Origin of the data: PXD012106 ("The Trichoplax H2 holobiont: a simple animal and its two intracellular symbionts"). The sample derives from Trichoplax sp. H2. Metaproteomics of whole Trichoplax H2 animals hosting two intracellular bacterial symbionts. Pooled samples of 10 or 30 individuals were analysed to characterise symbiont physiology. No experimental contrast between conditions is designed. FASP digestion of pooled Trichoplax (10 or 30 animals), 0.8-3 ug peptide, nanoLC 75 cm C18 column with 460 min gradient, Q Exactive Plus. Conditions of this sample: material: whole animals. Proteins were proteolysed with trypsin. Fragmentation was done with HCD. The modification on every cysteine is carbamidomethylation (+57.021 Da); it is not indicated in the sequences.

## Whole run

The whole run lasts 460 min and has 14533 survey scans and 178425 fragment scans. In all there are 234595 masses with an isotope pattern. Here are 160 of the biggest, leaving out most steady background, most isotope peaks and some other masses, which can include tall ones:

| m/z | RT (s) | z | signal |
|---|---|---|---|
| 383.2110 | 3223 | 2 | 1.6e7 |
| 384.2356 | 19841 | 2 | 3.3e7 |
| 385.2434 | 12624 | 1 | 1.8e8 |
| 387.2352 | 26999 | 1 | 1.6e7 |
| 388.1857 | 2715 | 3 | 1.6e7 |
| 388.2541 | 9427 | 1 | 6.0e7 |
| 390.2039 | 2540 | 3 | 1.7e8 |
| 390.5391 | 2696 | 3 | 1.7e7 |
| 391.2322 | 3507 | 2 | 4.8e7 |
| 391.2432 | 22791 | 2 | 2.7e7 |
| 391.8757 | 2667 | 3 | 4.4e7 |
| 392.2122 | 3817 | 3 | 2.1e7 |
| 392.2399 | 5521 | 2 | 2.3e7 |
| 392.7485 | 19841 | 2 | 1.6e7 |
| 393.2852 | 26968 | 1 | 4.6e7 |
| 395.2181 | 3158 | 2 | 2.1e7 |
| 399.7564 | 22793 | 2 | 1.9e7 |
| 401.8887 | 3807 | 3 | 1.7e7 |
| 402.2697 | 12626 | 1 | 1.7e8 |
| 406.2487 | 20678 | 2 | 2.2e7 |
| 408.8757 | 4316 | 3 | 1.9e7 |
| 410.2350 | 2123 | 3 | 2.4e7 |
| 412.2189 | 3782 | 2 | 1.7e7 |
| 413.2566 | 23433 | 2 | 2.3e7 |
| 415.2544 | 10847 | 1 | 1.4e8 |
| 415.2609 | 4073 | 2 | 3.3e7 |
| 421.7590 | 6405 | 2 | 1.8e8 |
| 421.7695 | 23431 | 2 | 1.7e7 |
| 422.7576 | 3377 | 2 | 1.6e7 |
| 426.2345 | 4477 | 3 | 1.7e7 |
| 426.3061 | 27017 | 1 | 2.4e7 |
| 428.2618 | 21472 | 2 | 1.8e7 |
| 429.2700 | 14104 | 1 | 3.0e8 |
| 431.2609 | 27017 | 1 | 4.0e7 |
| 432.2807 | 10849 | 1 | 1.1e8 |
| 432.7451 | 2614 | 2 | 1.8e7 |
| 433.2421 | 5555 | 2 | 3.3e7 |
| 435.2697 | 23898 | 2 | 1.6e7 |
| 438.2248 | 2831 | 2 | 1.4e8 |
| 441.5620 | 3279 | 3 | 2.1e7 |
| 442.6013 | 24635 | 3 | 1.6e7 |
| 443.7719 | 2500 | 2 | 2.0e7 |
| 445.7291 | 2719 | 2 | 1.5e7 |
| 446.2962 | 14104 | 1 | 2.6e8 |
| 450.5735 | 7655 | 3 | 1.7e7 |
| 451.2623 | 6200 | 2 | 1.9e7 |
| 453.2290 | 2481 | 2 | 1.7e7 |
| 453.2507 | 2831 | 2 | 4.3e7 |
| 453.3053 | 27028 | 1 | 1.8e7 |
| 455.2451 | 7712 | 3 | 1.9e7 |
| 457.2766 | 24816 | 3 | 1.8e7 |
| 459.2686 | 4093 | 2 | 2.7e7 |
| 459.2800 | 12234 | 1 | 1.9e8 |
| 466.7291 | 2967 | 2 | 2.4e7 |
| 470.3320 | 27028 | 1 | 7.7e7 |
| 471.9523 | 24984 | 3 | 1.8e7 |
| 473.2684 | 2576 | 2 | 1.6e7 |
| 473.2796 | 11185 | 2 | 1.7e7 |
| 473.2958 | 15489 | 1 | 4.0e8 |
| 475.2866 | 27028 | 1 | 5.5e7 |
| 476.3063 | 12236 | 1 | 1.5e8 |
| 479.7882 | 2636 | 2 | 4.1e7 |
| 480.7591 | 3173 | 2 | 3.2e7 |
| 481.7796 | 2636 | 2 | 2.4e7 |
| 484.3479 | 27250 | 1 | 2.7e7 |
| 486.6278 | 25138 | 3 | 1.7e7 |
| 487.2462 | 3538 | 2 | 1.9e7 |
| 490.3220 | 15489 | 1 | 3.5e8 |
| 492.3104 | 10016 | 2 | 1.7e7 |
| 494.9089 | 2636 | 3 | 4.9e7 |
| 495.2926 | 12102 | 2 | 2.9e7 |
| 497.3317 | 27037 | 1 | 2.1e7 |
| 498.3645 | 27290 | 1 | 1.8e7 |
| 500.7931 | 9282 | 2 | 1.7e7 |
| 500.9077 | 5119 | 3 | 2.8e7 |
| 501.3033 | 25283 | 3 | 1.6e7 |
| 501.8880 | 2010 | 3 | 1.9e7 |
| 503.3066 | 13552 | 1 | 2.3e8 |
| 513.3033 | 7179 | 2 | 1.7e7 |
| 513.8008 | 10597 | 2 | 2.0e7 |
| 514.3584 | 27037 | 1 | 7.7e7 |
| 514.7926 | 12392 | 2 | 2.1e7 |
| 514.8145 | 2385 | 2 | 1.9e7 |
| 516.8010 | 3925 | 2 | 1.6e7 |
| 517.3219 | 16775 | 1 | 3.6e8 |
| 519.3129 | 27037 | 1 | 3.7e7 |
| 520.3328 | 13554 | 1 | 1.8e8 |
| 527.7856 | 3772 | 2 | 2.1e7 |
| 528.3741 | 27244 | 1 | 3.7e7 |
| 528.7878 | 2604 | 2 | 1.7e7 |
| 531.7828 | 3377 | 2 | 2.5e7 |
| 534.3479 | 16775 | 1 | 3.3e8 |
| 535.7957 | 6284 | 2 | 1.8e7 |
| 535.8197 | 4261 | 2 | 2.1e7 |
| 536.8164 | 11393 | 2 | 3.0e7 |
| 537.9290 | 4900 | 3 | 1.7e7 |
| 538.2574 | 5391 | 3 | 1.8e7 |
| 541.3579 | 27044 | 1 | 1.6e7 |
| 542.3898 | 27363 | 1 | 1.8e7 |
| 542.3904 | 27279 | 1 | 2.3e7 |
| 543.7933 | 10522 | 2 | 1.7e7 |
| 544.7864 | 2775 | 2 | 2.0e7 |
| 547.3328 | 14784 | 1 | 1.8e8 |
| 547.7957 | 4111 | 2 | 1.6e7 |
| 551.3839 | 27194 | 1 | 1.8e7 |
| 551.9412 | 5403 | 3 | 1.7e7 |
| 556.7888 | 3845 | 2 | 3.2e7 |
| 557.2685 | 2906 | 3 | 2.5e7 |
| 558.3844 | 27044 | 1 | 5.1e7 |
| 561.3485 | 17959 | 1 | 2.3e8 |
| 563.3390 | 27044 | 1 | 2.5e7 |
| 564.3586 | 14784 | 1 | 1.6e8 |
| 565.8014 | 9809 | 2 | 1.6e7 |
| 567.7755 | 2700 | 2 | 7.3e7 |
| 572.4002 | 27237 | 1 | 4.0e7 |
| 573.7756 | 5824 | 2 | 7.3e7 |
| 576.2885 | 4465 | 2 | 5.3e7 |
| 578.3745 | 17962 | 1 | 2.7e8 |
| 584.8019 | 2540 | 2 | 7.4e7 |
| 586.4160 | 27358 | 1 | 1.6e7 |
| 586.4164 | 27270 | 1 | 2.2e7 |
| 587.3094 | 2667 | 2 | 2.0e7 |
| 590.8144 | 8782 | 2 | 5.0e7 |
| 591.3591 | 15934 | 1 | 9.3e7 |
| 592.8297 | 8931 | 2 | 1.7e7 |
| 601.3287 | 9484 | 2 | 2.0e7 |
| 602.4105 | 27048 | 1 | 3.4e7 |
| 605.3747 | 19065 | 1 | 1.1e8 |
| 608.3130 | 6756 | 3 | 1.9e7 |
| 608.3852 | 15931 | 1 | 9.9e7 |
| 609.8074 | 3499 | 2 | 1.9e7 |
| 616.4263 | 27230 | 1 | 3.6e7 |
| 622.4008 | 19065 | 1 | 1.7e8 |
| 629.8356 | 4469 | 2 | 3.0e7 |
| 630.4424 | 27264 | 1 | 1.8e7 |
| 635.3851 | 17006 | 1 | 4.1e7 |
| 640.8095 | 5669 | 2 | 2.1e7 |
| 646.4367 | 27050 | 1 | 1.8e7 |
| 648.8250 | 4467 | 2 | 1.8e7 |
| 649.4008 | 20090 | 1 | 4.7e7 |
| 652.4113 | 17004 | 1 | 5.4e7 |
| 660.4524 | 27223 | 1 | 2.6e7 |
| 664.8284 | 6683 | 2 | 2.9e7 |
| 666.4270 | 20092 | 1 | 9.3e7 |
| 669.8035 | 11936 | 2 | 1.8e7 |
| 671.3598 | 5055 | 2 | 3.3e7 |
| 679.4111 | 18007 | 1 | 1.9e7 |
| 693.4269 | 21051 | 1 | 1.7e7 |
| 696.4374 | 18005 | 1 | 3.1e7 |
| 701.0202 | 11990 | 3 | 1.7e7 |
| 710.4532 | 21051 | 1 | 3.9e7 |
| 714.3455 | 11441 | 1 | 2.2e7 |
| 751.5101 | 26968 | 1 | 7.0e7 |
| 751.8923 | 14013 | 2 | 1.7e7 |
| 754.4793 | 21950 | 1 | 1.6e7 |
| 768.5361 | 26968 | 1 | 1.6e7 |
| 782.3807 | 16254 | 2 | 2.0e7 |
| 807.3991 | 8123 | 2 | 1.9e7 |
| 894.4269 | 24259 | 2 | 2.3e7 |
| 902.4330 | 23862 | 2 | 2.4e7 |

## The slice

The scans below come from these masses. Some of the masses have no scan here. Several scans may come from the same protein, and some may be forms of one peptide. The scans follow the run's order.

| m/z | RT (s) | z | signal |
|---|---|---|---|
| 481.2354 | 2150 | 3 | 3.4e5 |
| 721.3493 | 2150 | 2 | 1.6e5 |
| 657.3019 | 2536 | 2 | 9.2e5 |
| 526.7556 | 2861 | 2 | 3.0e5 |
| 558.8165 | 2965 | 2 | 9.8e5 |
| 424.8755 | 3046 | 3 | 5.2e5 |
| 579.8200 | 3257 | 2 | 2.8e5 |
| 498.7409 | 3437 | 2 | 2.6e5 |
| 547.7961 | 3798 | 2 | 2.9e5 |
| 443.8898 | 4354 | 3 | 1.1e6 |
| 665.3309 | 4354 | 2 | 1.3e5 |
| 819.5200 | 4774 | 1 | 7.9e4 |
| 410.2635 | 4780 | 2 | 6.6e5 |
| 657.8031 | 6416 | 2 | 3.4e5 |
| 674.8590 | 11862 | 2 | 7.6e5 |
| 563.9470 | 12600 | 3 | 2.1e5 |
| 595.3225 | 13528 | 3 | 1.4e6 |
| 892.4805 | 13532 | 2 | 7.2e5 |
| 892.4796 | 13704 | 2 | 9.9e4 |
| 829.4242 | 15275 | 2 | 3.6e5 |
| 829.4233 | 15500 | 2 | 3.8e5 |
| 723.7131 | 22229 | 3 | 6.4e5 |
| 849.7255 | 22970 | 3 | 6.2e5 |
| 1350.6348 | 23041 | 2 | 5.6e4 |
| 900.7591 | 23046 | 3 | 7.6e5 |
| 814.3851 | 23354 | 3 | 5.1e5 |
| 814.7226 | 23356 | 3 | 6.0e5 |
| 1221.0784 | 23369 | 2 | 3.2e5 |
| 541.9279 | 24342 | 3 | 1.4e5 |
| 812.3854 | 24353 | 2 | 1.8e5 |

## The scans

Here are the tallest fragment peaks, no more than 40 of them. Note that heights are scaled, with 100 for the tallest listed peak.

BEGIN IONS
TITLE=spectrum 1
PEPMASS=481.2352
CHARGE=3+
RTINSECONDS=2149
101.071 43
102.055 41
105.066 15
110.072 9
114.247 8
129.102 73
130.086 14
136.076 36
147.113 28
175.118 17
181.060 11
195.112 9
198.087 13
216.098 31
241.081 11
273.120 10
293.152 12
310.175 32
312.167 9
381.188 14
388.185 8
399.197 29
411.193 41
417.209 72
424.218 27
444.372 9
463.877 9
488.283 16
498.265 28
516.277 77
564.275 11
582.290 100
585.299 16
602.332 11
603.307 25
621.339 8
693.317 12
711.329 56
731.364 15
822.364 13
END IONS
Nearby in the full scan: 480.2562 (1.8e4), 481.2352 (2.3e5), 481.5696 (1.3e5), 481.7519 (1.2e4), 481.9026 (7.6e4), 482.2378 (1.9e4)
Candidate: KGGSSVSQEGTNYK
Assignment confidence: 0.99
Fragment matches: 147.113 -> y1; 310.175 -> y2; 424.218 -> y3; 582.290 -> y5; 711.329 -> y6; 417.209 -> b5; 516.277 -> b6; 603.307 -> b7; 731.364 -> b8; 129.102 -> y1-H2O; 130.086 -> y1-NH3; 293.152 -> y2-NH3; 564.275 -> y5-H2O; 693.317 -> y6-H2O; 822.364 -> y7-NH3; 411.193 -> y7-H2O^2; 312.167 -> b4-H2O; 399.197 -> b5-H2O; 498.265 -> b6-H2O; 585.299 -> b7-H2O; 488.283 -> a6; 198.087 -> internal SQ-H2O; 216.098 -> internal SQ; 273.120 -> internal GTN; 101.071 -> Q immonium; 102.055 -> E immonium; 136.076 -> Y immonium

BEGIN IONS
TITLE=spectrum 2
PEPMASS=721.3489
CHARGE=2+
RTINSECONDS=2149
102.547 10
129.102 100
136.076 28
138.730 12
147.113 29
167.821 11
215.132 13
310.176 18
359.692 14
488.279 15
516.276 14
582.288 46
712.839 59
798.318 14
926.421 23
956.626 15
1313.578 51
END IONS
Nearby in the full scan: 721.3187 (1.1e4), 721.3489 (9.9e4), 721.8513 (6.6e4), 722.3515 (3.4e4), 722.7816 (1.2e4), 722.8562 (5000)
The same neutral mass as scan 1, at another charge and at about the same time. Shared peaks include scan 1's b6, y1, y2 and y5.
Candidate: KGGSSVSQEGTNYK
Assignment confidence: 0.90
Fragment matches: 147.113 -> y1; 310.176 -> y2; 582.288 -> y5; 926.421 -> y8; 516.276 -> b6; 129.102 -> y1-H2O; 488.279 -> a6; 712.839 -> precursor-NH3^2; 136.076 -> Y immonium

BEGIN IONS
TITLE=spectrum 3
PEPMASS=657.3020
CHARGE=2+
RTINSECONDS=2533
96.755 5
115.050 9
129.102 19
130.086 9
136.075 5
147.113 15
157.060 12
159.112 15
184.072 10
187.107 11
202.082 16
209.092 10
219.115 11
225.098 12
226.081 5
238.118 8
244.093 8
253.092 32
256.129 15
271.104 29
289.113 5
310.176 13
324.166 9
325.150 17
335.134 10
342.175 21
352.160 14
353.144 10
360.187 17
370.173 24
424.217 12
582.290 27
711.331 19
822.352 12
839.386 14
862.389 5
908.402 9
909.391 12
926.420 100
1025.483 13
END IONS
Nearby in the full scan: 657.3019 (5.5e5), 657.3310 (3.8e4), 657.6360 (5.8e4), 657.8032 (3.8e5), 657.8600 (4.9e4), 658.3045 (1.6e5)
Compared with scan 2, the neutral mass is about 128.09 Da lighter. The peaks in common include scan 2's y1, y2, y5 and y8.
Candidate: GGSSVSQEGTNYK
Assignment confidence: 0.99
Fragment matches: 147.113 -> y1; 310.176 -> y2; 424.217 -> y3; 582.290 -> y5; 711.331 -> y6; 839.386 -> y7; 926.420 -> y8; 1025.483 -> y9; 115.050 -> b2; 202.082 -> b3; 289.113 -> b4; 129.102 -> y1-H2O; 130.086 -> y1-NH3; 822.352 -> y7-NH3; 908.402 -> y8-H2O; 909.391 -> y8-NH3; 184.072 -> b3-H2O; 271.104 -> b4-H2O; 370.173 -> b5-H2O; 159.112 -> internal SV-CO; 187.107 -> internal SV; 136.075 -> Y immonium

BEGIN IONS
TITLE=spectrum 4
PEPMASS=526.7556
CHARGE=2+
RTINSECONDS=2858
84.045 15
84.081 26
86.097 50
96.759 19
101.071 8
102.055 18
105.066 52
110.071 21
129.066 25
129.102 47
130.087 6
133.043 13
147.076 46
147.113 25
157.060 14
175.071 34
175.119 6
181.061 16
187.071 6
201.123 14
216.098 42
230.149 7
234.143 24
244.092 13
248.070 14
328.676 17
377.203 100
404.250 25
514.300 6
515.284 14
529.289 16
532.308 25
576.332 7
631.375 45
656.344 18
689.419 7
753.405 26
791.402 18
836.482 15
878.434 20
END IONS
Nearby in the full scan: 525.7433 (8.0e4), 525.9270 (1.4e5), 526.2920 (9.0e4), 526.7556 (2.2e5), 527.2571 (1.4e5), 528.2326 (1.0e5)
Candidate: SSSCVQGLSK
Assignment confidence: 0.99
Fragment matches: 147.113 -> y1; 234.143 -> y2; 404.250 -> y4; 532.308 -> y5; 631.375 -> y6; 791.402 -> y7; 878.434 -> y8; 175.071 -> b2; 129.102 -> y1-H2O; 130.087 -> y1-NH3; 514.300 -> y5-H2O; 515.284 -> y5-NH3; 157.060 -> b2-H2O; 244.092 -> b3-H2O; 147.076 -> a2; 84.045 -> Q-NH3 immonium; 84.081 -> K-NH3 immonium; 86.097 -> L/I immonium; 101.071 -> Q immonium; 133.043 -> C(cam) immonium

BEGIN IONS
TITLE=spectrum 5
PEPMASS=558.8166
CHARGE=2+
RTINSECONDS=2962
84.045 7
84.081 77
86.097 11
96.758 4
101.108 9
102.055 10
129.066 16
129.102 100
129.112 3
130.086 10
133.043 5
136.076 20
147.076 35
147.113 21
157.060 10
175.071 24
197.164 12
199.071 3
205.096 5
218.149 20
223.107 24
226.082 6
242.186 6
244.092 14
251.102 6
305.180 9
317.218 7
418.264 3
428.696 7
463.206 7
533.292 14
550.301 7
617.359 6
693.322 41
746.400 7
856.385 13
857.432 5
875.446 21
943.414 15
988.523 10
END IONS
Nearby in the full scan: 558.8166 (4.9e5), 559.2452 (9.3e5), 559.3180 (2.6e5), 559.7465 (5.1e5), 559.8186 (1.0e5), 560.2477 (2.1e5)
Candidate: KIEEAQLSAK
Assignment confidence: 0.99
Fragment matches: 147.113 -> y1; 218.149 -> y2; 305.180 -> y3; 418.264 -> y4; 617.359 -> y6; 746.400 -> y7; 875.446 -> y8; 988.523 -> y9; 242.186 -> b2; 129.102 -> y1-H2O; 130.086 -> y1-NH3; 857.432 -> y8-H2O; 101.108 -> a1; 550.301 -> precursor-NH3^2; 84.045 -> E-H2O immonium; 84.081 -> K-NH3 immonium; 86.097 -> L/I immonium; 102.055 -> E immonium
Likely also present: SSSYCTDVAK/2 at m/z 559.25, with 175.071 -> b2; 317.218 -> y3; 533.292 -> y5; 693.322 -> y6; 856.385 -> y7; 943.414 -> y8

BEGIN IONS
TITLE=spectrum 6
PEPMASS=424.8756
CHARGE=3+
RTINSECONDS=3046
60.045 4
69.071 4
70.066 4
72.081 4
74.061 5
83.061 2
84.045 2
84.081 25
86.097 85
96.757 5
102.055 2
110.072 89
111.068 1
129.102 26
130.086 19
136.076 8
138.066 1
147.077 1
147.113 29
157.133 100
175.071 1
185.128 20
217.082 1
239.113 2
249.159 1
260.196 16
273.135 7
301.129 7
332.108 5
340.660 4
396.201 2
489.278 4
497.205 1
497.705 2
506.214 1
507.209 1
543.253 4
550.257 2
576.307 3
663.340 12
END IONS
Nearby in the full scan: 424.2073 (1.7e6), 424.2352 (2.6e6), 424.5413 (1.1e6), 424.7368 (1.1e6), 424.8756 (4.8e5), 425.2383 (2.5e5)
Candidate: unknown

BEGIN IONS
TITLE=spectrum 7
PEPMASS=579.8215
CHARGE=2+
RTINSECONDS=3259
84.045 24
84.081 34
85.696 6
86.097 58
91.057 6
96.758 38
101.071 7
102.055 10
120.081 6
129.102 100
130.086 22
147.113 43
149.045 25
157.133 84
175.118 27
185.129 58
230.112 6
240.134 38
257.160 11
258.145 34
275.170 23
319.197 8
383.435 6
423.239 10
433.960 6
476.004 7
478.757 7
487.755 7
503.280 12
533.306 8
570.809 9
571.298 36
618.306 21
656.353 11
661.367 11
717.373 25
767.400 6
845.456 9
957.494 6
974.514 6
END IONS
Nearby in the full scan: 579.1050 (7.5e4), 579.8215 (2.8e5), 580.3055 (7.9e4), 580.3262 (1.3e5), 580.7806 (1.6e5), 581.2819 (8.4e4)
Candidate: ALEKVDVEQK
Assignment confidence: 0.99
Fragment matches: 147.113 -> y1; 275.170 -> y2; 503.280 -> y4; 618.306 -> y5; 717.373 -> y6; 845.456 -> y7; 423.239 -> y7^2; 974.514 -> y8; 487.755 -> y8^2; 185.129 -> b2; 656.353 -> b6; 129.102 -> y1-H2O; 130.086 -> y1-NH3; 257.160 -> y2-H2O; 258.145 -> y2-NH3; 957.494 -> y8-NH3; 478.757 -> y8-H2O^2; 157.133 -> a2; 570.809 -> precursor-H2O^2; 571.298 -> precursor-NH3^2; 84.045 -> E-H2O immonium; 84.081 -> K-NH3 immonium; 86.097 -> L/I immonium; 101.071 -> Q immonium; 102.055 -> E immonium

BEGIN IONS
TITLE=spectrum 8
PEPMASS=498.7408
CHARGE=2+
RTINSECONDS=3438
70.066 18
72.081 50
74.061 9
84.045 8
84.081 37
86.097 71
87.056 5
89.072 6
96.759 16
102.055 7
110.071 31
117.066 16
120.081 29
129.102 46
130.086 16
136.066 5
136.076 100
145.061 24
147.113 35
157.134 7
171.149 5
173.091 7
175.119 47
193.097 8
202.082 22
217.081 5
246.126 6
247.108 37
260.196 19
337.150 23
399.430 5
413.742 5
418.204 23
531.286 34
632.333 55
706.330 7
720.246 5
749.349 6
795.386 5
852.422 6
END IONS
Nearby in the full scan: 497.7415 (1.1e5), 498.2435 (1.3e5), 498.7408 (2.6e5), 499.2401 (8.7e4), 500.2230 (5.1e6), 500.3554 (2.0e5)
Candidate: SGGYTLQDR
Assignment confidence: 0.99
Fragment matches: 175.119 -> y1; 418.204 -> y3; 531.286 -> y4; 632.333 -> y5; 852.422 -> y7; 145.061 -> b2; 202.082 -> b3; 117.066 -> a2; 74.061 -> T immonium; 84.045 -> Q-NH3 immonium; 86.097 -> L/I immonium; 136.076 -> Y immonium

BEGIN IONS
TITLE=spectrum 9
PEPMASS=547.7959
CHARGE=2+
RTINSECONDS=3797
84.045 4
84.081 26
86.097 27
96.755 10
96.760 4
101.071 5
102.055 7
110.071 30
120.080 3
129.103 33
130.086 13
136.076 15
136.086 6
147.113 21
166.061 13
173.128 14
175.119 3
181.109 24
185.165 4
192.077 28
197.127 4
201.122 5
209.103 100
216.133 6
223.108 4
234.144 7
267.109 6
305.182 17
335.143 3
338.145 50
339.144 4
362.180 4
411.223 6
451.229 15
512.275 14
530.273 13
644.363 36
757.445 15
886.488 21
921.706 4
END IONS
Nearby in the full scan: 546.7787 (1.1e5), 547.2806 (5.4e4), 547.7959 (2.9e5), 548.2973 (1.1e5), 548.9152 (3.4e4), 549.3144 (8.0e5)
Candidate: AHEIPLEASK
Assignment confidence: 0.99
Fragment matches: 147.113 -> y1; 234.144 -> y2; 305.182 -> y3; 644.363 -> y6; 757.445 -> y7; 886.488 -> y8; 512.275 -> y9^2; 209.103 -> b2; 338.145 -> b3; 451.229 -> b4; 129.103 -> y1-H2O; 130.086 -> y1-NH3; 216.133 -> y2-H2O; 530.273 -> b5-H2O; 181.109 -> a2; 267.109 -> internal HE; 411.223 -> internal PLEA; 84.045 -> E-H2O immonium; 84.081 -> K-NH3 immonium; 86.097 -> L/I immonium; 102.055 -> E immonium; 110.071 -> H immonium

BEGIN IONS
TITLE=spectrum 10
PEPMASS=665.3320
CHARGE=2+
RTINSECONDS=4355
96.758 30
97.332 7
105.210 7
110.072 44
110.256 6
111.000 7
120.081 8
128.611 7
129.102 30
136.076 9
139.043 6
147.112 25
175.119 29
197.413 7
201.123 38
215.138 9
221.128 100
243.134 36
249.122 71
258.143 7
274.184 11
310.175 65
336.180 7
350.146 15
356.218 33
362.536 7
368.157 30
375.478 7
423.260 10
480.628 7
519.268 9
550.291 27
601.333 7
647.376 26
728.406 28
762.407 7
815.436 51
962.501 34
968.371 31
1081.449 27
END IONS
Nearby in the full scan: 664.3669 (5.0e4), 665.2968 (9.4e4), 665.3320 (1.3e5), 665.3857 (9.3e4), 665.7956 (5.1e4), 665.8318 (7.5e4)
Candidate: ETHFSPSQIQR
Assignment confidence: 0.99
Fragment matches: 175.119 -> y1; 728.406 -> y6; 815.436 -> y7; 962.501 -> y8; 550.291 -> y9^2; 368.157 -> b3; 350.146 -> b3-H2O; 110.072 -> H immonium; 120.081 -> F immonium

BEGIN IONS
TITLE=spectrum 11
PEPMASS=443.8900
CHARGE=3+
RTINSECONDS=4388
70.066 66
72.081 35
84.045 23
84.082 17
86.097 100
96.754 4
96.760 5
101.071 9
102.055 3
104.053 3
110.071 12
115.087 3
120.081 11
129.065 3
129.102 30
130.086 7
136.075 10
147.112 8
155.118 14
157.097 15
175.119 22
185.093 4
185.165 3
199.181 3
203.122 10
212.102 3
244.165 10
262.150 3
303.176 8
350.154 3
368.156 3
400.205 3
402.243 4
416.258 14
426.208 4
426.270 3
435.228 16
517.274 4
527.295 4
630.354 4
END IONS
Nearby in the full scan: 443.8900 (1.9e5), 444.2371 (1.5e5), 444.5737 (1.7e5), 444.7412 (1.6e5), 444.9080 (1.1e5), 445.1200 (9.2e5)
Candidate: ETHFSPSQIQR
Assignment confidence: 0.95
Fragment matches: 175.119 -> y1; 303.176 -> y2; 416.258 -> y3; 368.156 -> b3; 350.154 -> b6^2; 527.295 -> y4-NH3; 102.055 -> a1; 157.097 -> internal SP-CO; 185.093 -> internal SP; 70.066 -> P immonium; 84.045 -> E-H2O immonium; 86.097 -> L/I immonium; 101.071 -> Q immonium; 110.071 -> H immonium; 120.081 -> F immonium

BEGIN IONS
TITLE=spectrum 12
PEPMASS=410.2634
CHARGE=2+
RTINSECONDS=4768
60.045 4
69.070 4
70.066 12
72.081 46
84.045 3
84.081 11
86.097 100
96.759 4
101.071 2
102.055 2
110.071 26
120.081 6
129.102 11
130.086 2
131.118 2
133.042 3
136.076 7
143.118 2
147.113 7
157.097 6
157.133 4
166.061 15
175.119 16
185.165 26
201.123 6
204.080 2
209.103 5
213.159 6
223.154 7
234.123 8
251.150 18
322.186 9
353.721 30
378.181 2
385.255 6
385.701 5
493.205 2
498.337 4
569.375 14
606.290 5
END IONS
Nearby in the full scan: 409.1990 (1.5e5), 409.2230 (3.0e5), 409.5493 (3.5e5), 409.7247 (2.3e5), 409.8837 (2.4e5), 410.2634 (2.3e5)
Candidate: IHAIPLR
Assignment confidence: 0.99
Fragment matches: 175.119 -> y1; 385.255 -> y3; 498.337 -> y4; 569.375 -> y5; 353.721 -> y6^2; 251.150 -> b2; 322.186 -> b3; 223.154 -> a2; 209.103 -> internal HA; 70.066 -> P immonium; 86.097 -> L/I immonium; 110.071 -> H immonium

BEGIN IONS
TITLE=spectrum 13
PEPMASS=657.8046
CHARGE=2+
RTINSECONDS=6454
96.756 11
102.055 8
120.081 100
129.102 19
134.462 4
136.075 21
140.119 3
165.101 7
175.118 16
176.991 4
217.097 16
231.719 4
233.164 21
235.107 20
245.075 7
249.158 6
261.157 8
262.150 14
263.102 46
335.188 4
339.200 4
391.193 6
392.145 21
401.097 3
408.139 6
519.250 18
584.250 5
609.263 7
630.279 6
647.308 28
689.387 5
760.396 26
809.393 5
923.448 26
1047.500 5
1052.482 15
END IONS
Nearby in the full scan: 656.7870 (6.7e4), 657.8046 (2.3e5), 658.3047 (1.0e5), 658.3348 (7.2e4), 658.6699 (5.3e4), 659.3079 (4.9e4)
Candidate: FDEYIQQESR
Assignment confidence: 0.99
Fragment matches: 175.118 -> y1; 262.150 -> y2; 391.193 -> y3; 519.250 -> y4; 647.308 -> y5; 760.396 -> y6; 923.448 -> y7; 263.102 -> b2; 392.145 -> b3; 630.279 -> y5-NH3; 235.107 -> a2; 245.075 -> internal DE; 408.139 -> internal DEY; 102.055 -> E immonium; 120.081 -> F immonium; 136.075 -> Y immonium

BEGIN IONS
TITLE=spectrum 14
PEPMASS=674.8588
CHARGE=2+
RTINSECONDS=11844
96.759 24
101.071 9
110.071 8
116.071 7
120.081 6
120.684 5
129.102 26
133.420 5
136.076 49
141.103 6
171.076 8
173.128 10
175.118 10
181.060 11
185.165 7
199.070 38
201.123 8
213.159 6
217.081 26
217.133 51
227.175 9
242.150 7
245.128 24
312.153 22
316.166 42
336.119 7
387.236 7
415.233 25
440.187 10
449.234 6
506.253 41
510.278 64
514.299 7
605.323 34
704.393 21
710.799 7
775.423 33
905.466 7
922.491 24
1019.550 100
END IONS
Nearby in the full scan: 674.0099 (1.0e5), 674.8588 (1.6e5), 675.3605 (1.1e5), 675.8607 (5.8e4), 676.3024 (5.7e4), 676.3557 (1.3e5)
Candidate: ESIPFAVVGSNTK
Assignment confidence: 0.99
Fragment matches: 449.234 -> y4; 506.253 -> y5; 605.323 -> y6; 704.393 -> y7; 775.423 -> y8; 922.491 -> y9; 1019.550 -> y10; 510.278 -> y10^2; 217.081 -> b2; 129.102 -> y1-H2O; 905.466 -> y9-NH3; 199.070 -> b2-H2O; 312.153 -> b3-H2O; 173.128 -> internal SI-CO; 201.123 -> internal SI; 217.133 -> internal PF-CO; 245.128 -> internal PF; 316.166 -> internal PFA; 415.233 -> internal PFAV; 514.299 -> internal PFAVV; 120.081 -> F immonium

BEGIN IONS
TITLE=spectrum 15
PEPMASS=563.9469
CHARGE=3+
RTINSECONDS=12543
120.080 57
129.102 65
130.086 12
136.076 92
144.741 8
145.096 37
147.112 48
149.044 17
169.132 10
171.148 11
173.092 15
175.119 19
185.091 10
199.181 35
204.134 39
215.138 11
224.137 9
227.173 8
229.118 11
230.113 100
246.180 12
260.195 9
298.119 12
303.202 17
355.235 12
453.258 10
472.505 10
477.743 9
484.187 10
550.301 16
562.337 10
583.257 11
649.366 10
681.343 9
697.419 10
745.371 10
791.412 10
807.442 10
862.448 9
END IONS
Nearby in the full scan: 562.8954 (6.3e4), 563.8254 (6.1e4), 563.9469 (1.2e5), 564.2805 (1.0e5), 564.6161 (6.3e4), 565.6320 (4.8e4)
Candidate: unknown

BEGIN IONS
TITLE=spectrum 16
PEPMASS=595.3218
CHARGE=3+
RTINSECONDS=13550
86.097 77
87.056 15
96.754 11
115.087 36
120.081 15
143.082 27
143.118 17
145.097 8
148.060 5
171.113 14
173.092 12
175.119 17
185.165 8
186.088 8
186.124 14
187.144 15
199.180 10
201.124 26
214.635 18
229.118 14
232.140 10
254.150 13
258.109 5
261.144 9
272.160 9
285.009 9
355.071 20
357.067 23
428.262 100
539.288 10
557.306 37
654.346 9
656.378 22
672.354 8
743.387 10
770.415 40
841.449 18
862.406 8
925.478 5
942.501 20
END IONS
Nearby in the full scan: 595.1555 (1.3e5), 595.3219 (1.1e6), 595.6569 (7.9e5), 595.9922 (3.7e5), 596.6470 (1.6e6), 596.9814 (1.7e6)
Candidate: AADTTLVAVTANVEPVGR
Assignment confidence: 0.99
Fragment matches: 175.119 -> y1; 232.140 -> y2; 428.262 -> y4; 214.635 -> y4^2; 557.306 -> y5; 656.378 -> y6; 770.415 -> y7; 841.449 -> y8; 942.501 -> y9; 143.082 -> b2; 258.109 -> b3; 672.354 -> b7; 743.387 -> b8; 539.288 -> y5-H2O; 925.478 -> y9-NH3; 654.346 -> b7-H2O; 115.087 -> a2; 143.118 -> internal VA-CO; 145.097 -> internal TA-CO; 171.113 -> internal VA; 173.092 -> internal TA; 186.088 -> internal AN; 201.124 -> internal VT; 229.118 -> internal VE; 254.150 -> internal PVG; 272.160 -> internal AVT; 86.097 -> L/I immonium; 87.056 -> N immonium

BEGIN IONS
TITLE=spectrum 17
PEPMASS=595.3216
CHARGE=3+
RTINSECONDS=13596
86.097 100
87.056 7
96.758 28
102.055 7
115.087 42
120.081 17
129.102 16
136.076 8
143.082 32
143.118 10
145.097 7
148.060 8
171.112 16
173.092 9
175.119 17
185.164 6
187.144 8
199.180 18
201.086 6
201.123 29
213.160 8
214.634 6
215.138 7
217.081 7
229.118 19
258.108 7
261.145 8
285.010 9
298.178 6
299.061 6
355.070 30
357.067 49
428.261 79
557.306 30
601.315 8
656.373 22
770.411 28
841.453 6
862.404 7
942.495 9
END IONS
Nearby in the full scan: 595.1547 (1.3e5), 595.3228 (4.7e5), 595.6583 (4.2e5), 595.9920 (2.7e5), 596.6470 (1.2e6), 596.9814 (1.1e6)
The same precursor as scan 16. Shared peaks include that scan's y1, y4, y4^2, y5, y6, y7, y8 and y9.
Candidate: AADTTLVAVTANVEPVGR
Assignment confidence: 0.99
Fragment matches: 175.119 -> y1; 428.261 -> y4; 214.634 -> y4^2; 557.306 -> y5; 656.373 -> y6; 770.411 -> y7; 841.453 -> y8; 942.495 -> y9; 143.082 -> b2; 258.108 -> b3; 115.087 -> a2; 143.118 -> internal VA-CO; 145.097 -> internal TA-CO; 171.112 -> internal VA; 173.092 -> internal TA; 185.164 -> internal LV-CO; 187.144 -> internal TL-CO; 201.123 -> internal VT; 213.160 -> internal LV; 215.138 -> internal TL; 217.081 -> internal DT; 229.118 -> internal VE; 86.097 -> L/I immonium; 87.056 -> N immonium; 102.055 -> E immonium

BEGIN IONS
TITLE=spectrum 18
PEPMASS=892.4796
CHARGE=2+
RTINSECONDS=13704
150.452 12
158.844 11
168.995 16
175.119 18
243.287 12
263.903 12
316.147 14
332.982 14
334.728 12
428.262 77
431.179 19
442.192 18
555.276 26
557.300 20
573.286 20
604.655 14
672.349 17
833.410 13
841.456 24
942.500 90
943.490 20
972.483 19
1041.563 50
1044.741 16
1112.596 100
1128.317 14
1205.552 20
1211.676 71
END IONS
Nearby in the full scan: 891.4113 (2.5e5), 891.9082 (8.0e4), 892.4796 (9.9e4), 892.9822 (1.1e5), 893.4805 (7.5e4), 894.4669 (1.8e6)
The same neutral mass as scan 16, at another charge, but 3 min later. Shared peaks include that scan's b7, y1, y4, y5, y8 and y9.
Candidate: AADTTLVAVTANVEPVGR
Assignment confidence: 0.90
Fragment matches: 175.119 -> y1; 428.262 -> y4; 557.300 -> y5; 841.456 -> y8; 942.500 -> y9; 1041.563 -> y10; 1112.596 -> y11; 1211.676 -> y12; 573.286 -> b6; 672.349 -> b7; 442.192 -> b5-H2O; 555.276 -> b6-H2O

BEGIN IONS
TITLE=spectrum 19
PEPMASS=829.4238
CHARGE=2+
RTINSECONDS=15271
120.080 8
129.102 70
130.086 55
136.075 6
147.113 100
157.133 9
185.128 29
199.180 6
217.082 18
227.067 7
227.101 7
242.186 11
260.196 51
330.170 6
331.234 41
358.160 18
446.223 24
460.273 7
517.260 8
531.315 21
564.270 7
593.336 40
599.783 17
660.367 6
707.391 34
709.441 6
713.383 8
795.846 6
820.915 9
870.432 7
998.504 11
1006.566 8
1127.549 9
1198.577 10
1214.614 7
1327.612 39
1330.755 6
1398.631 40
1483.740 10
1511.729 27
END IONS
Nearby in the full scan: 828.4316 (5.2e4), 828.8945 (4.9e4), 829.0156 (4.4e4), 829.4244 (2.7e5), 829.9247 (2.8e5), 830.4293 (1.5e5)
Candidate: (ac)-SDLDQLRQEAEALK
Assignment confidence: 0.99
Fragment matches: 147.113 -> y1; 260.196 -> y2; 331.234 -> y3; 460.273 -> y4; 531.315 -> y5; 660.367 -> y6; 593.336 -> y10^2; 707.391 -> y12^2; 358.160 -> b3; 870.432 -> b7; 998.504 -> b8; 1127.549 -> b9; 564.270 -> b9^2; 1198.577 -> b10; 599.783 -> b10^2; 1327.612 -> b11; 1398.631 -> b12; 1511.729 -> b13; 129.102 -> y1-H2O; 130.086 -> y1-NH3; 242.186 -> y2-H2O; 227.067 -> b2-H2O; 217.082 -> a2; 330.170 -> a3; 1483.740 -> a13; 820.915 -> precursor-NH3^2; 157.133 -> internal AL-CO; 185.128 -> internal AL

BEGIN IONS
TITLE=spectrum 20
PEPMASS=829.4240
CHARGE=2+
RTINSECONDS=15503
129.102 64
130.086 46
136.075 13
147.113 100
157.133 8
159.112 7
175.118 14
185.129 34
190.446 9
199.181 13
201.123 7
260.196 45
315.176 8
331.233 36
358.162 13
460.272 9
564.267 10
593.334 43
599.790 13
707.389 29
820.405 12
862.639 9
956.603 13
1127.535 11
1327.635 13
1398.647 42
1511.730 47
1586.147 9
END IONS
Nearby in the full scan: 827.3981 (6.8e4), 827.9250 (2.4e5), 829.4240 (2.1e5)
Same precursor as scan 19, but 4 min later. Shared peaks include that scan's b12, b13, y1, y2, y3, y4, y10^2 and y12^2.
Candidate: (ac)-SDLDQLRQEAEALK
Assignment confidence: 0.99
Fragment matches: 147.113 -> y1; 260.196 -> y2; 331.233 -> y3; 460.272 -> y4; 593.334 -> y10^2; 707.389 -> y12^2; 358.162 -> b3; 1127.535 -> b9; 564.267 -> b9^2; 599.790 -> b10^2; 1327.635 -> b11; 1398.647 -> b12; 1511.730 -> b13; 129.102 -> y1-H2O; 130.086 -> y1-NH3; 820.405 -> precursor-H2O^2; 157.133 -> internal AL-CO; 185.129 -> internal AL

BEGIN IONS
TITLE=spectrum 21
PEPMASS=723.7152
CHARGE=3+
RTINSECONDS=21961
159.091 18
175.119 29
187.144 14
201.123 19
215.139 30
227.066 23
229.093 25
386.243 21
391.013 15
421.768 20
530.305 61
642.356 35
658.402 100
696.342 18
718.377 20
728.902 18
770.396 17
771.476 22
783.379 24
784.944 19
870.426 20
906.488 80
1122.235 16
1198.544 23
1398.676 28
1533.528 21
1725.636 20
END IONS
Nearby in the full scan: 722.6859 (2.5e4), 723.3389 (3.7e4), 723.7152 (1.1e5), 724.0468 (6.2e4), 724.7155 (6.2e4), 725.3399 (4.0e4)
Compared with scan 20, this peptide measures about 511.29 Da heavier. The peaks in common include that scan's b12. Moved by the same mass: that scan's y1 to 658.402 (y5 here), y2 to 771.476 (y6 here).
Candidate: (ac)-SDLDQLRQEAEALKNQIR
Assignment confidence: 0.90
Fragment matches: 175.119 -> y1; 530.305 -> y4; 658.402 -> y5; 771.476 -> y6; 386.243 -> y6^2; 421.768 -> y7^2; 784.944 -> y13^2; 906.488 -> y15^2; 642.356 -> y16^3; 870.426 -> b7; 1398.676 -> b12; 227.066 -> b2-H2O

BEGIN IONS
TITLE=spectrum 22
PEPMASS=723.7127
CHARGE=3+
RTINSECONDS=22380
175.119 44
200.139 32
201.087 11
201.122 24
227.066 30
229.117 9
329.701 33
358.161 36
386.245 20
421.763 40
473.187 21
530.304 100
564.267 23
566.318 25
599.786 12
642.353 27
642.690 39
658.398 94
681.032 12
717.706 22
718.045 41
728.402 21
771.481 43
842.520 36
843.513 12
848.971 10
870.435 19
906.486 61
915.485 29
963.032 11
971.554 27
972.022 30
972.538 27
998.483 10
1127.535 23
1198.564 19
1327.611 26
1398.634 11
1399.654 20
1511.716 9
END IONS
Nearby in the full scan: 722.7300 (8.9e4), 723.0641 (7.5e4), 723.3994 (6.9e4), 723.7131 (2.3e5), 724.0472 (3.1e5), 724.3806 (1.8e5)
The same precursor as scan 21, but 7 min later. The peaks in common include scan 21's y1, y4, y5, y6, y6^2, y7^2, y15^2 and y16^3.
Candidate: (ac)-SDLDQLRQEAEALKNQIR
Assignment confidence: 0.99
Fragment matches: 175.119 -> y1; 530.304 -> y4; 658.398 -> y5; 329.701 -> y5^2; 771.481 -> y6; 386.245 -> y6^2; 842.520 -> y7; 421.763 -> y7^2; 971.554 -> y8; 728.402 -> y12^2; 848.971 -> y14^2; 906.486 -> y15^2; 963.032 -> y16^2; 642.353 -> y16^3; 358.161 -> b3; 473.187 -> b4; 870.435 -> b7; 998.483 -> b8; 1127.535 -> b9; 564.267 -> b9^2; 1198.564 -> b10; 599.786 -> b10^2; 1327.611 -> b11; 1398.634 -> b12; 1511.716 -> b13; 227.066 -> b2-H2O; 717.706 -> precursor-H2O^3; 718.045 -> precursor-NH3^3; 201.087 -> internal EA; 201.122 -> internal DL-CO; 229.117 -> internal DL; 642.690 -> y16^3 iso1

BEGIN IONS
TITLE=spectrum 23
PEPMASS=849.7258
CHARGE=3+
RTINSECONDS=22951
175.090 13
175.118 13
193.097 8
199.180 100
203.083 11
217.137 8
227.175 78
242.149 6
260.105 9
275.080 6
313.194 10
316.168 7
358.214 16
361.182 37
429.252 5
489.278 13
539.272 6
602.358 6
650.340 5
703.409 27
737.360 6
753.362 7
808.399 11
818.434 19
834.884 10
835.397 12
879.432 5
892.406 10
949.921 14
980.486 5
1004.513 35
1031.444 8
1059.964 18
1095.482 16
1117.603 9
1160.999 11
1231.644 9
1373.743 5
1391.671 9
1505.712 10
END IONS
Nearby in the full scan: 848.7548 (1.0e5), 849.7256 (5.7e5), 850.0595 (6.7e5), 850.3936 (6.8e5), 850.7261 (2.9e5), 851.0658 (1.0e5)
Candidate: LLMAGYDDYNCNIWDTLKGER
Assignment confidence: 0.99
Fragment matches: 175.118 -> y1; 361.182 -> y3; 489.278 -> y4; 602.358 -> y5; 703.409 -> y6; 818.434 -> y7; 1004.513 -> y8; 1117.603 -> y9; 1231.644 -> y10; 1391.671 -> y11; 1505.712 -> y12; 753.362 -> y12^2; 834.884 -> y13^2; 892.406 -> y14^2; 949.921 -> y15^2; 1031.444 -> y16^2; 1059.964 -> y17^2; 1095.482 -> y18^2; 1160.999 -> y19^2; 227.175 -> b2; 358.214 -> b3; 429.252 -> b4; 199.180 -> a2; 175.090 -> internal MA-CO; 203.083 -> internal MA; 260.105 -> internal MAG; 275.080 -> internal NC; 316.168 -> internal LMA

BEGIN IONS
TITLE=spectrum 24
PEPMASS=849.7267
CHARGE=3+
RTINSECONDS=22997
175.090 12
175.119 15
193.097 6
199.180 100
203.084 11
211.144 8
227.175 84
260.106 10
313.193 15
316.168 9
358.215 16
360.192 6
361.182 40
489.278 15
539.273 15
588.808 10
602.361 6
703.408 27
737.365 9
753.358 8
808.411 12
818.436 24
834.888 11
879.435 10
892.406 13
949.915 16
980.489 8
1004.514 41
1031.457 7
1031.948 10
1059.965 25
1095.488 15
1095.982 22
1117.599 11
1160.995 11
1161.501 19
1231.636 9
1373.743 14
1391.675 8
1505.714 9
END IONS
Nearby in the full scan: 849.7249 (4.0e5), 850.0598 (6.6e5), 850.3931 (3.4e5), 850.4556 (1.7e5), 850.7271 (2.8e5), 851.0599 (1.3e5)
The same precursor as scan 23. Recurring here: that scan's y12^2, y13^2, y14^2, y15^2, y16^2, y17^2, y18^2 and y19^2.
Candidate: LLMAGYDDYNCNIWDTLKGER
Assignment confidence: 0.99
Fragment matches: 175.119 -> y1; 361.182 -> y3; 489.278 -> y4; 602.361 -> y5; 703.408 -> y6; 818.436 -> y7; 1004.514 -> y8; 1117.599 -> y9; 1231.636 -> y10; 1391.675 -> y11; 1505.714 -> y12; 753.358 -> y12^2; 834.888 -> y13^2; 892.406 -> y14^2; 949.915 -> y15^2; 1031.457 -> y16^2; 1059.965 -> y17^2; 1095.488 -> y18^2; 1160.995 -> y19^2; 227.175 -> b2; 358.215 -> b3; 199.180 -> a2; 175.090 -> internal MA-CO; 203.084 -> internal MA; 260.106 -> internal MAG; 316.168 -> internal LMA; 1095.982 -> y18^2 iso1; 1161.501 -> y19^2 iso1

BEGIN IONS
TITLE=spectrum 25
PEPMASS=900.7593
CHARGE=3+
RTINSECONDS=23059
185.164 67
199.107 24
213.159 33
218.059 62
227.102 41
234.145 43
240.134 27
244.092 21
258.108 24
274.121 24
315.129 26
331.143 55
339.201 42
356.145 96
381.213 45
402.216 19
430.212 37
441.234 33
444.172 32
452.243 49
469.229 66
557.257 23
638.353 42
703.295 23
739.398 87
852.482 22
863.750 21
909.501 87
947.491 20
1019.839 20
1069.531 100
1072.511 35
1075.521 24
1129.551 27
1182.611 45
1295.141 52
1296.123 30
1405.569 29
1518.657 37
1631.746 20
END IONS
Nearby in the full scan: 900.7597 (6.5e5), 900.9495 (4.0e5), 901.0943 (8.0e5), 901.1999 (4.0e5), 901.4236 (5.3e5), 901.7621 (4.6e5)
Candidate: ADQELCVYSHDSIICGITSVAFSK
Assignment confidence: 0.99
Fragment matches: 234.145 -> y2; 381.213 -> y3; 638.353 -> y6; 739.398 -> y7; 852.482 -> y8; 909.501 -> y9; 1069.531 -> y10; 1182.611 -> y11; 1072.511 -> y19^2; 315.129 -> b3; 444.172 -> b4; 557.257 -> b5; 1405.569 -> b12; 703.295 -> b12^2; 1518.657 -> b13; 1631.746 -> b14; 218.059 -> internal CG; 244.092 -> internal DQ; 258.108 -> internal QE; 274.121 -> internal LC; 331.143 -> internal ICG

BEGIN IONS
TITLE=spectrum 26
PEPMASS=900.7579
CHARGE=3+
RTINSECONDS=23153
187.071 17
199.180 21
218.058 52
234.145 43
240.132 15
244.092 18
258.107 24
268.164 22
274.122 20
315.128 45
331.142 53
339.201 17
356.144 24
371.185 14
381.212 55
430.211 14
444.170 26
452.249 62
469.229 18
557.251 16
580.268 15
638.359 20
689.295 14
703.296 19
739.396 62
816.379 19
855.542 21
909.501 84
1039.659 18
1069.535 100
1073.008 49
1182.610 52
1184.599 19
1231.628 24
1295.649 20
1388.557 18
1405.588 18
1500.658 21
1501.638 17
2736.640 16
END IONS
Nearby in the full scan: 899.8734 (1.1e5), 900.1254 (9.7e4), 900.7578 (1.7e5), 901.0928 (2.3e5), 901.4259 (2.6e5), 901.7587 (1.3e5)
The same precursor as scan 25, but 2 min later. Recurring here: that scan's b5, b12^2, y2, y3, y7, y9, y10 and y11.
Candidate: ADQELCVYSHDSIICGITSVAFSK
Assignment confidence: 0.99
Fragment matches: 234.145 -> y2; 381.212 -> y3; 452.249 -> y4; 739.396 -> y7; 909.501 -> y9; 1069.535 -> y10; 1182.610 -> y11; 187.071 -> b2; 315.128 -> b3; 444.170 -> b4; 557.251 -> b5; 703.296 -> b12^2; 816.379 -> b14^2; 1500.658 -> b13-H2O; 1501.638 -> b13-NH3; 218.058 -> internal CG; 244.092 -> internal DQ; 258.107 -> internal QE; 274.122 -> internal LC; 331.142 -> internal ICG

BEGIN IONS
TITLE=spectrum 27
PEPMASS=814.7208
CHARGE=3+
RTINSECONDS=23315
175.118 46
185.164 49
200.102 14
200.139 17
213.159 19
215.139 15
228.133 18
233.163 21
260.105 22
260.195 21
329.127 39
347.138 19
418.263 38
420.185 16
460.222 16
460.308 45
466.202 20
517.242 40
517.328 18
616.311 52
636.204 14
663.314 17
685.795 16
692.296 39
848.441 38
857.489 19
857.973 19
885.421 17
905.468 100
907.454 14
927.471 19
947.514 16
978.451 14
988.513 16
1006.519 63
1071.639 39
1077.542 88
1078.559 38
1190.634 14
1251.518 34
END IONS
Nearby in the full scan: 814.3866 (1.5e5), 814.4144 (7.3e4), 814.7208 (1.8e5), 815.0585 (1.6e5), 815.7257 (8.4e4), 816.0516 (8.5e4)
Candidate: VSCLGVTCDGMAIATGSWDSLLK selected as M+1
Assignment confidence: 0.99
Fragment matches: 260.195 -> y2; 460.308 -> y4; 848.441 -> y7; 905.468 -> y8; 1006.519 -> y9; 1077.542 -> y10; 1190.634 -> y11; 347.138 -> b3; 460.222 -> b4; 517.242 -> b5; 616.311 -> b6; 1251.518 -> b12; 988.513 -> y9-H2O; 329.127 -> b3-H2O; 260.105 -> internal GMA

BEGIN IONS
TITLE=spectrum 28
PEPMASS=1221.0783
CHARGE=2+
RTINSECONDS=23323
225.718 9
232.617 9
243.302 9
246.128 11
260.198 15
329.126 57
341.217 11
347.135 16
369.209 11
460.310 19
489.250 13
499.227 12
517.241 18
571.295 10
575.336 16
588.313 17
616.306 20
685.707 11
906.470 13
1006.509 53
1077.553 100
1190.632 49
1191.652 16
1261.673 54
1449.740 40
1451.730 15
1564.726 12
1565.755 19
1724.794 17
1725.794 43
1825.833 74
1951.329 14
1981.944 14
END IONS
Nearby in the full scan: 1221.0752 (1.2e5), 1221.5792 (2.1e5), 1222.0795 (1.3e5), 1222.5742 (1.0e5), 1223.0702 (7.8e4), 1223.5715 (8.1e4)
Candidate: VSCLGVTCDGMAIATGSWDSLLK
Assignment confidence: 0.99
Fragment matches: 260.198 -> y2; 460.310 -> y4; 575.336 -> y5; 1006.509 -> y9; 1077.553 -> y10; 1190.632 -> y11; 1261.673 -> y12; 1449.740 -> y14; 1724.794 -> y16; 1825.833 -> y17; 1981.944 -> y19; 347.135 -> b3; 517.241 -> b5; 616.306 -> b6; 329.126 -> b3-H2O; 499.227 -> b5-H2O; 588.313 -> a6

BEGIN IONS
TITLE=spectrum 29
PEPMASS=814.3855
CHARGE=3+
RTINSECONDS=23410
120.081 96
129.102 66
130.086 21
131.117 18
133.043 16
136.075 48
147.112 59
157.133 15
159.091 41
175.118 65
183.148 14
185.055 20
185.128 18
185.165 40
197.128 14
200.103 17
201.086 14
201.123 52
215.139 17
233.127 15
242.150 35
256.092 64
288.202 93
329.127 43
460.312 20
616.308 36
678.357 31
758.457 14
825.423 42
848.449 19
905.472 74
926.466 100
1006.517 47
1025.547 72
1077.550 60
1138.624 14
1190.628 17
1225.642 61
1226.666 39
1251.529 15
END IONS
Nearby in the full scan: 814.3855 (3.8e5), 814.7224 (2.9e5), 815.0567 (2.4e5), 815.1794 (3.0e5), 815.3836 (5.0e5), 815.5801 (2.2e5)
The same neutral mass as scan 28, in a different charge state. The peaks in common include that scan's b6, y4, y9, y10 and y11.
Candidate: VSCLGVTCDGMAIATGSWDSLLK
Assignment confidence: 0.90
Fragment matches: 147.112 -> y1; 460.312 -> y4; 848.449 -> y7; 905.472 -> y8; 1006.517 -> y9; 1077.550 -> y10; 1190.628 -> y11; 616.308 -> b6; 1251.529 -> b12; 129.102 -> y1-H2O; 130.086 -> y1-NH3; 329.127 -> b3-H2O; 133.043 -> C(cam) immonium; 159.091 -> W immonium
Likely also present: DSAQSLVTFFQDIR/2 at m/z 813.91, with 175.118 -> y1; 288.202 -> y2; 678.357 -> y5; 825.423 -> y6; 926.466 -> y7; 1138.624 -> y9

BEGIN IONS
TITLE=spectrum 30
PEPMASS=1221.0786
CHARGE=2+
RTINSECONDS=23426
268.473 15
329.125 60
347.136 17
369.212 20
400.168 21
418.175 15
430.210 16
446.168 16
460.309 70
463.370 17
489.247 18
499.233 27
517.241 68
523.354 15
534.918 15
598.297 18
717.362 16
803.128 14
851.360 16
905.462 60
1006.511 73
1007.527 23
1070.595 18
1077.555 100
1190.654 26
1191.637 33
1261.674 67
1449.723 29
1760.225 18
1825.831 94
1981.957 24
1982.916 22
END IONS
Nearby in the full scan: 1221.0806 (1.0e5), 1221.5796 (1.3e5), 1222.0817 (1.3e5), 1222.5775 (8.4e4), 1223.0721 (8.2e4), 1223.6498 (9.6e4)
Same precursor as scan 28, but 2 min later. Shared peaks include scan 28's y4, y9, y10, y11, y12, y14, y17 and y19.
Candidate: VSCLGVTCDGMAIATGSWDSLLK
Assignment confidence: 0.99
Fragment matches: 460.309 -> y4; 905.462 -> y8; 1006.511 -> y9; 1077.555 -> y10; 1190.654 -> y11; 1261.674 -> y12; 1449.723 -> y14; 1825.831 -> y17; 1981.957 -> y19; 347.136 -> b3; 517.241 -> b5; 717.362 -> b7; 329.125 -> b3-H2O; 499.233 -> b5-H2O; 598.297 -> b6-H2O; 489.247 -> a5; 418.175 -> internal SCLG; 430.210 -> internal CLGV

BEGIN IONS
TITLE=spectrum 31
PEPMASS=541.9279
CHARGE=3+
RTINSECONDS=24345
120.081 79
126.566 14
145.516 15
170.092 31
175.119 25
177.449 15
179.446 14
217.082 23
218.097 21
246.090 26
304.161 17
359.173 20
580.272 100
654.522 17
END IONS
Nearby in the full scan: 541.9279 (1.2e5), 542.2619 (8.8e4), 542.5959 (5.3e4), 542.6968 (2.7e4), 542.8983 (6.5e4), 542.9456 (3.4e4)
Candidate: NMISEIENIFEER
Assignment confidence: 0.90
Fragment matches: 175.119 -> y1; 304.161 -> y2; 580.272 -> y4; 246.090 -> b2; 359.173 -> b3; 218.097 -> a2; 217.082 -> internal SE; 120.081 -> F immonium

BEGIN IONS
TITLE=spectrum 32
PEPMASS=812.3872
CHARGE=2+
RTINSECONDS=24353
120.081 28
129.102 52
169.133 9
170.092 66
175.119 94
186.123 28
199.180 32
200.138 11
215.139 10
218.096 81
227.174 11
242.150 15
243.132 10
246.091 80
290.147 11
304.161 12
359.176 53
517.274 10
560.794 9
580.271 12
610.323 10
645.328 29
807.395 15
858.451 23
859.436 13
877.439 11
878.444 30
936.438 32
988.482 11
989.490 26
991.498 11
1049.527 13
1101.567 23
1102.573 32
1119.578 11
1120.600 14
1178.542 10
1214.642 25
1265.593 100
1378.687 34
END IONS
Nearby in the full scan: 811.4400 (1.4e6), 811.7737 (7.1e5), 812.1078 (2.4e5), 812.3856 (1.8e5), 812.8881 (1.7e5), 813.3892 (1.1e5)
Same neutral mass as scan 31, at another charge and at about the same time. Shared peaks include scan 31's b2, b3, y1, y2 and y4.
Candidate: NMISEIENIFEER
Assignment confidence: 0.99
Fragment matches: 175.119 -> y1; 304.161 -> y2; 580.271 -> y4; 807.395 -> y6; 936.438 -> y7; 1049.527 -> y8; 1265.593 -> y10; 1378.687 -> y11; 246.091 -> b2; 359.176 -> b3; 218.096 -> a2; 215.139 -> internal EI-CO; 243.132 -> internal EI; 120.081 -> F immonium

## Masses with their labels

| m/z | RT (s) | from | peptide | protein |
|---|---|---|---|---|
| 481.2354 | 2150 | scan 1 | KGGSSVSQEGTNYK | Septin (B3RVT7) |
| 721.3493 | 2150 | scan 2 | KGGSSVSQEGTNYK | Septin (B3RVT7) |
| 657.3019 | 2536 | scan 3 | GGSSVSQEGTNYK | Septin (B3RVT7) |
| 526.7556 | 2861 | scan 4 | SSSCVQGLSK | Histone deacetylase interacting domain-containing protein (B3RI28) |
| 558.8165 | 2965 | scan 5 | KIEEAQLSAK | Septin (B3RVT7) |
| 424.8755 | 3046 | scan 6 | not assigned | - |
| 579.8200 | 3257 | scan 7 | ALEKVDVEQK | EF-hand domain-containing protein (B3SCR0) |
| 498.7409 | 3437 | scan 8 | SGGYTLQDR | Expressed protein (B3RXL0) |
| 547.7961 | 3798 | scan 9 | AHEIPLEASK | Expressed protein (B3RXL0) |
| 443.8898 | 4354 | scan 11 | ETHFSPSQIQR | EF-hand domain-containing protein (B3SCR0) |
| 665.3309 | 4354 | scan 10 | ETHFSPSQIQR | EF-hand domain-containing protein (B3SCR0) |
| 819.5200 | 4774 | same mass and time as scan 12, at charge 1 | IHAIPLR | G protein beta 1 subunit (B3RZG6) |
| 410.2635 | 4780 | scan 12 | IHAIPLR | G protein beta 1 subunit (B3RZG6) |
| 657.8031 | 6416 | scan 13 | FDEYIQQESR | Septin (B3RVT7) |
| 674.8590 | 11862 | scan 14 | ESIPFAVVGSNTK | Septin (B3RVT7) |
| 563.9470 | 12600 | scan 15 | not assigned | - |
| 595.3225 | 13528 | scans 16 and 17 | AADTTLVAVTANVEPVGR | G protein beta 1 subunit (B3RZG6) |
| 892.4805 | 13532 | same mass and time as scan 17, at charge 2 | AADTTLVAVTANVEPVGR | G protein beta 1 subunit (B3RZG6) |
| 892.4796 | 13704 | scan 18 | AADTTLVAVTANVEPVGR | G protein beta 1 subunit (B3RZG6) |
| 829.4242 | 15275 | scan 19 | (ac)-SDLDQLRQEAEALK | G protein beta 1 subunit (B3RZG6) |
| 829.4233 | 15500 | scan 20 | (ac)-SDLDQLRQEAEALK | G protein beta 1 subunit (B3RZG6) |
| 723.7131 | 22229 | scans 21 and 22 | (ac)-SDLDQLRQEAEALKNQIR | G protein beta 1 subunit (B3RZG6) |
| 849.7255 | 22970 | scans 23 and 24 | LLMAGYDDYNCNIWDTLKGER | G protein beta 1 subunit (B3RZG6) |
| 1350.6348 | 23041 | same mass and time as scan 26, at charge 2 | ADQELCVYSHDSIICGITSVAFSK | G protein beta 1 subunit (B3RZG6) |
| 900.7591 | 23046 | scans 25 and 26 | ADQELCVYSHDSIICGITSVAFSK | G protein beta 1 subunit (B3RZG6) |
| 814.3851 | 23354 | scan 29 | VSCLGVTCDGMAIATGSWDSLLK | G protein beta 1 subunit (B3RZG6) |
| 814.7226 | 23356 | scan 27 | VSCLGVTCDGMAIATGSWDSLLK selected as M+1 | G protein beta 1 subunit (B3RZG6) |
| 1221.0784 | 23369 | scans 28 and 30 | VSCLGVTCDGMAIATGSWDSLLK | G protein beta 1 subunit (B3RZG6) |
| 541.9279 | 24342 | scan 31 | NMISEIENIFEER | Histone deacetylase interacting domain-containing protein (B3RI28) |
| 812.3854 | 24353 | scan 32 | NMISEIENIFEER | Histone deacetylase interacting domain-containing protein (B3RI28) |

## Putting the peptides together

- Scans 1, 2, 3, 5, 13 and 14: 5 peptides of Septin (TRIADDRAFT_55770, B3RVT7, Trichoplax adhaerens). These scans cover residues 138-147, 245-257, 317-330 and 411-420 of its 456 residues.
- Scans 4, 31 and 32: 2 peptides of Histone deacetylase interacting domain-containing protein (TRIADDRAFT_52359, B3RI28, Trichoplax adhaerens). These scans cover residues 686-698 and 1052-1061 of its 1197 residues.
- Scans 7, 10 and 11: 2 peptides of EF-hand domain-containing protein (TRIADDRAFT_33396, B3SCR0, Trichoplax adhaerens). These scans cover residues 20-30 and 179-188 of its 195 residues.
- Scans 8 and 9: 2 peptides of Expressed protein (TRIADDRAFT_56247, B3RXL0, Trichoplax adhaerens). These scans cover residues 72-81 and 122-130 of its 148 residues.
- Scans 12, 16, 17, 18, 19, 20, 21, 22, 23, 24, 25, 26, 27, 28, 29 and 30: 7 peptides of G protein beta 1 subunit (TRIADDRAFT_64010, B3RZG6, Trichoplax adhaerens). These scans cover residues 2-19, 25-42, 90-96, 258-281, 285-305 and 316-338 of its 341 residues.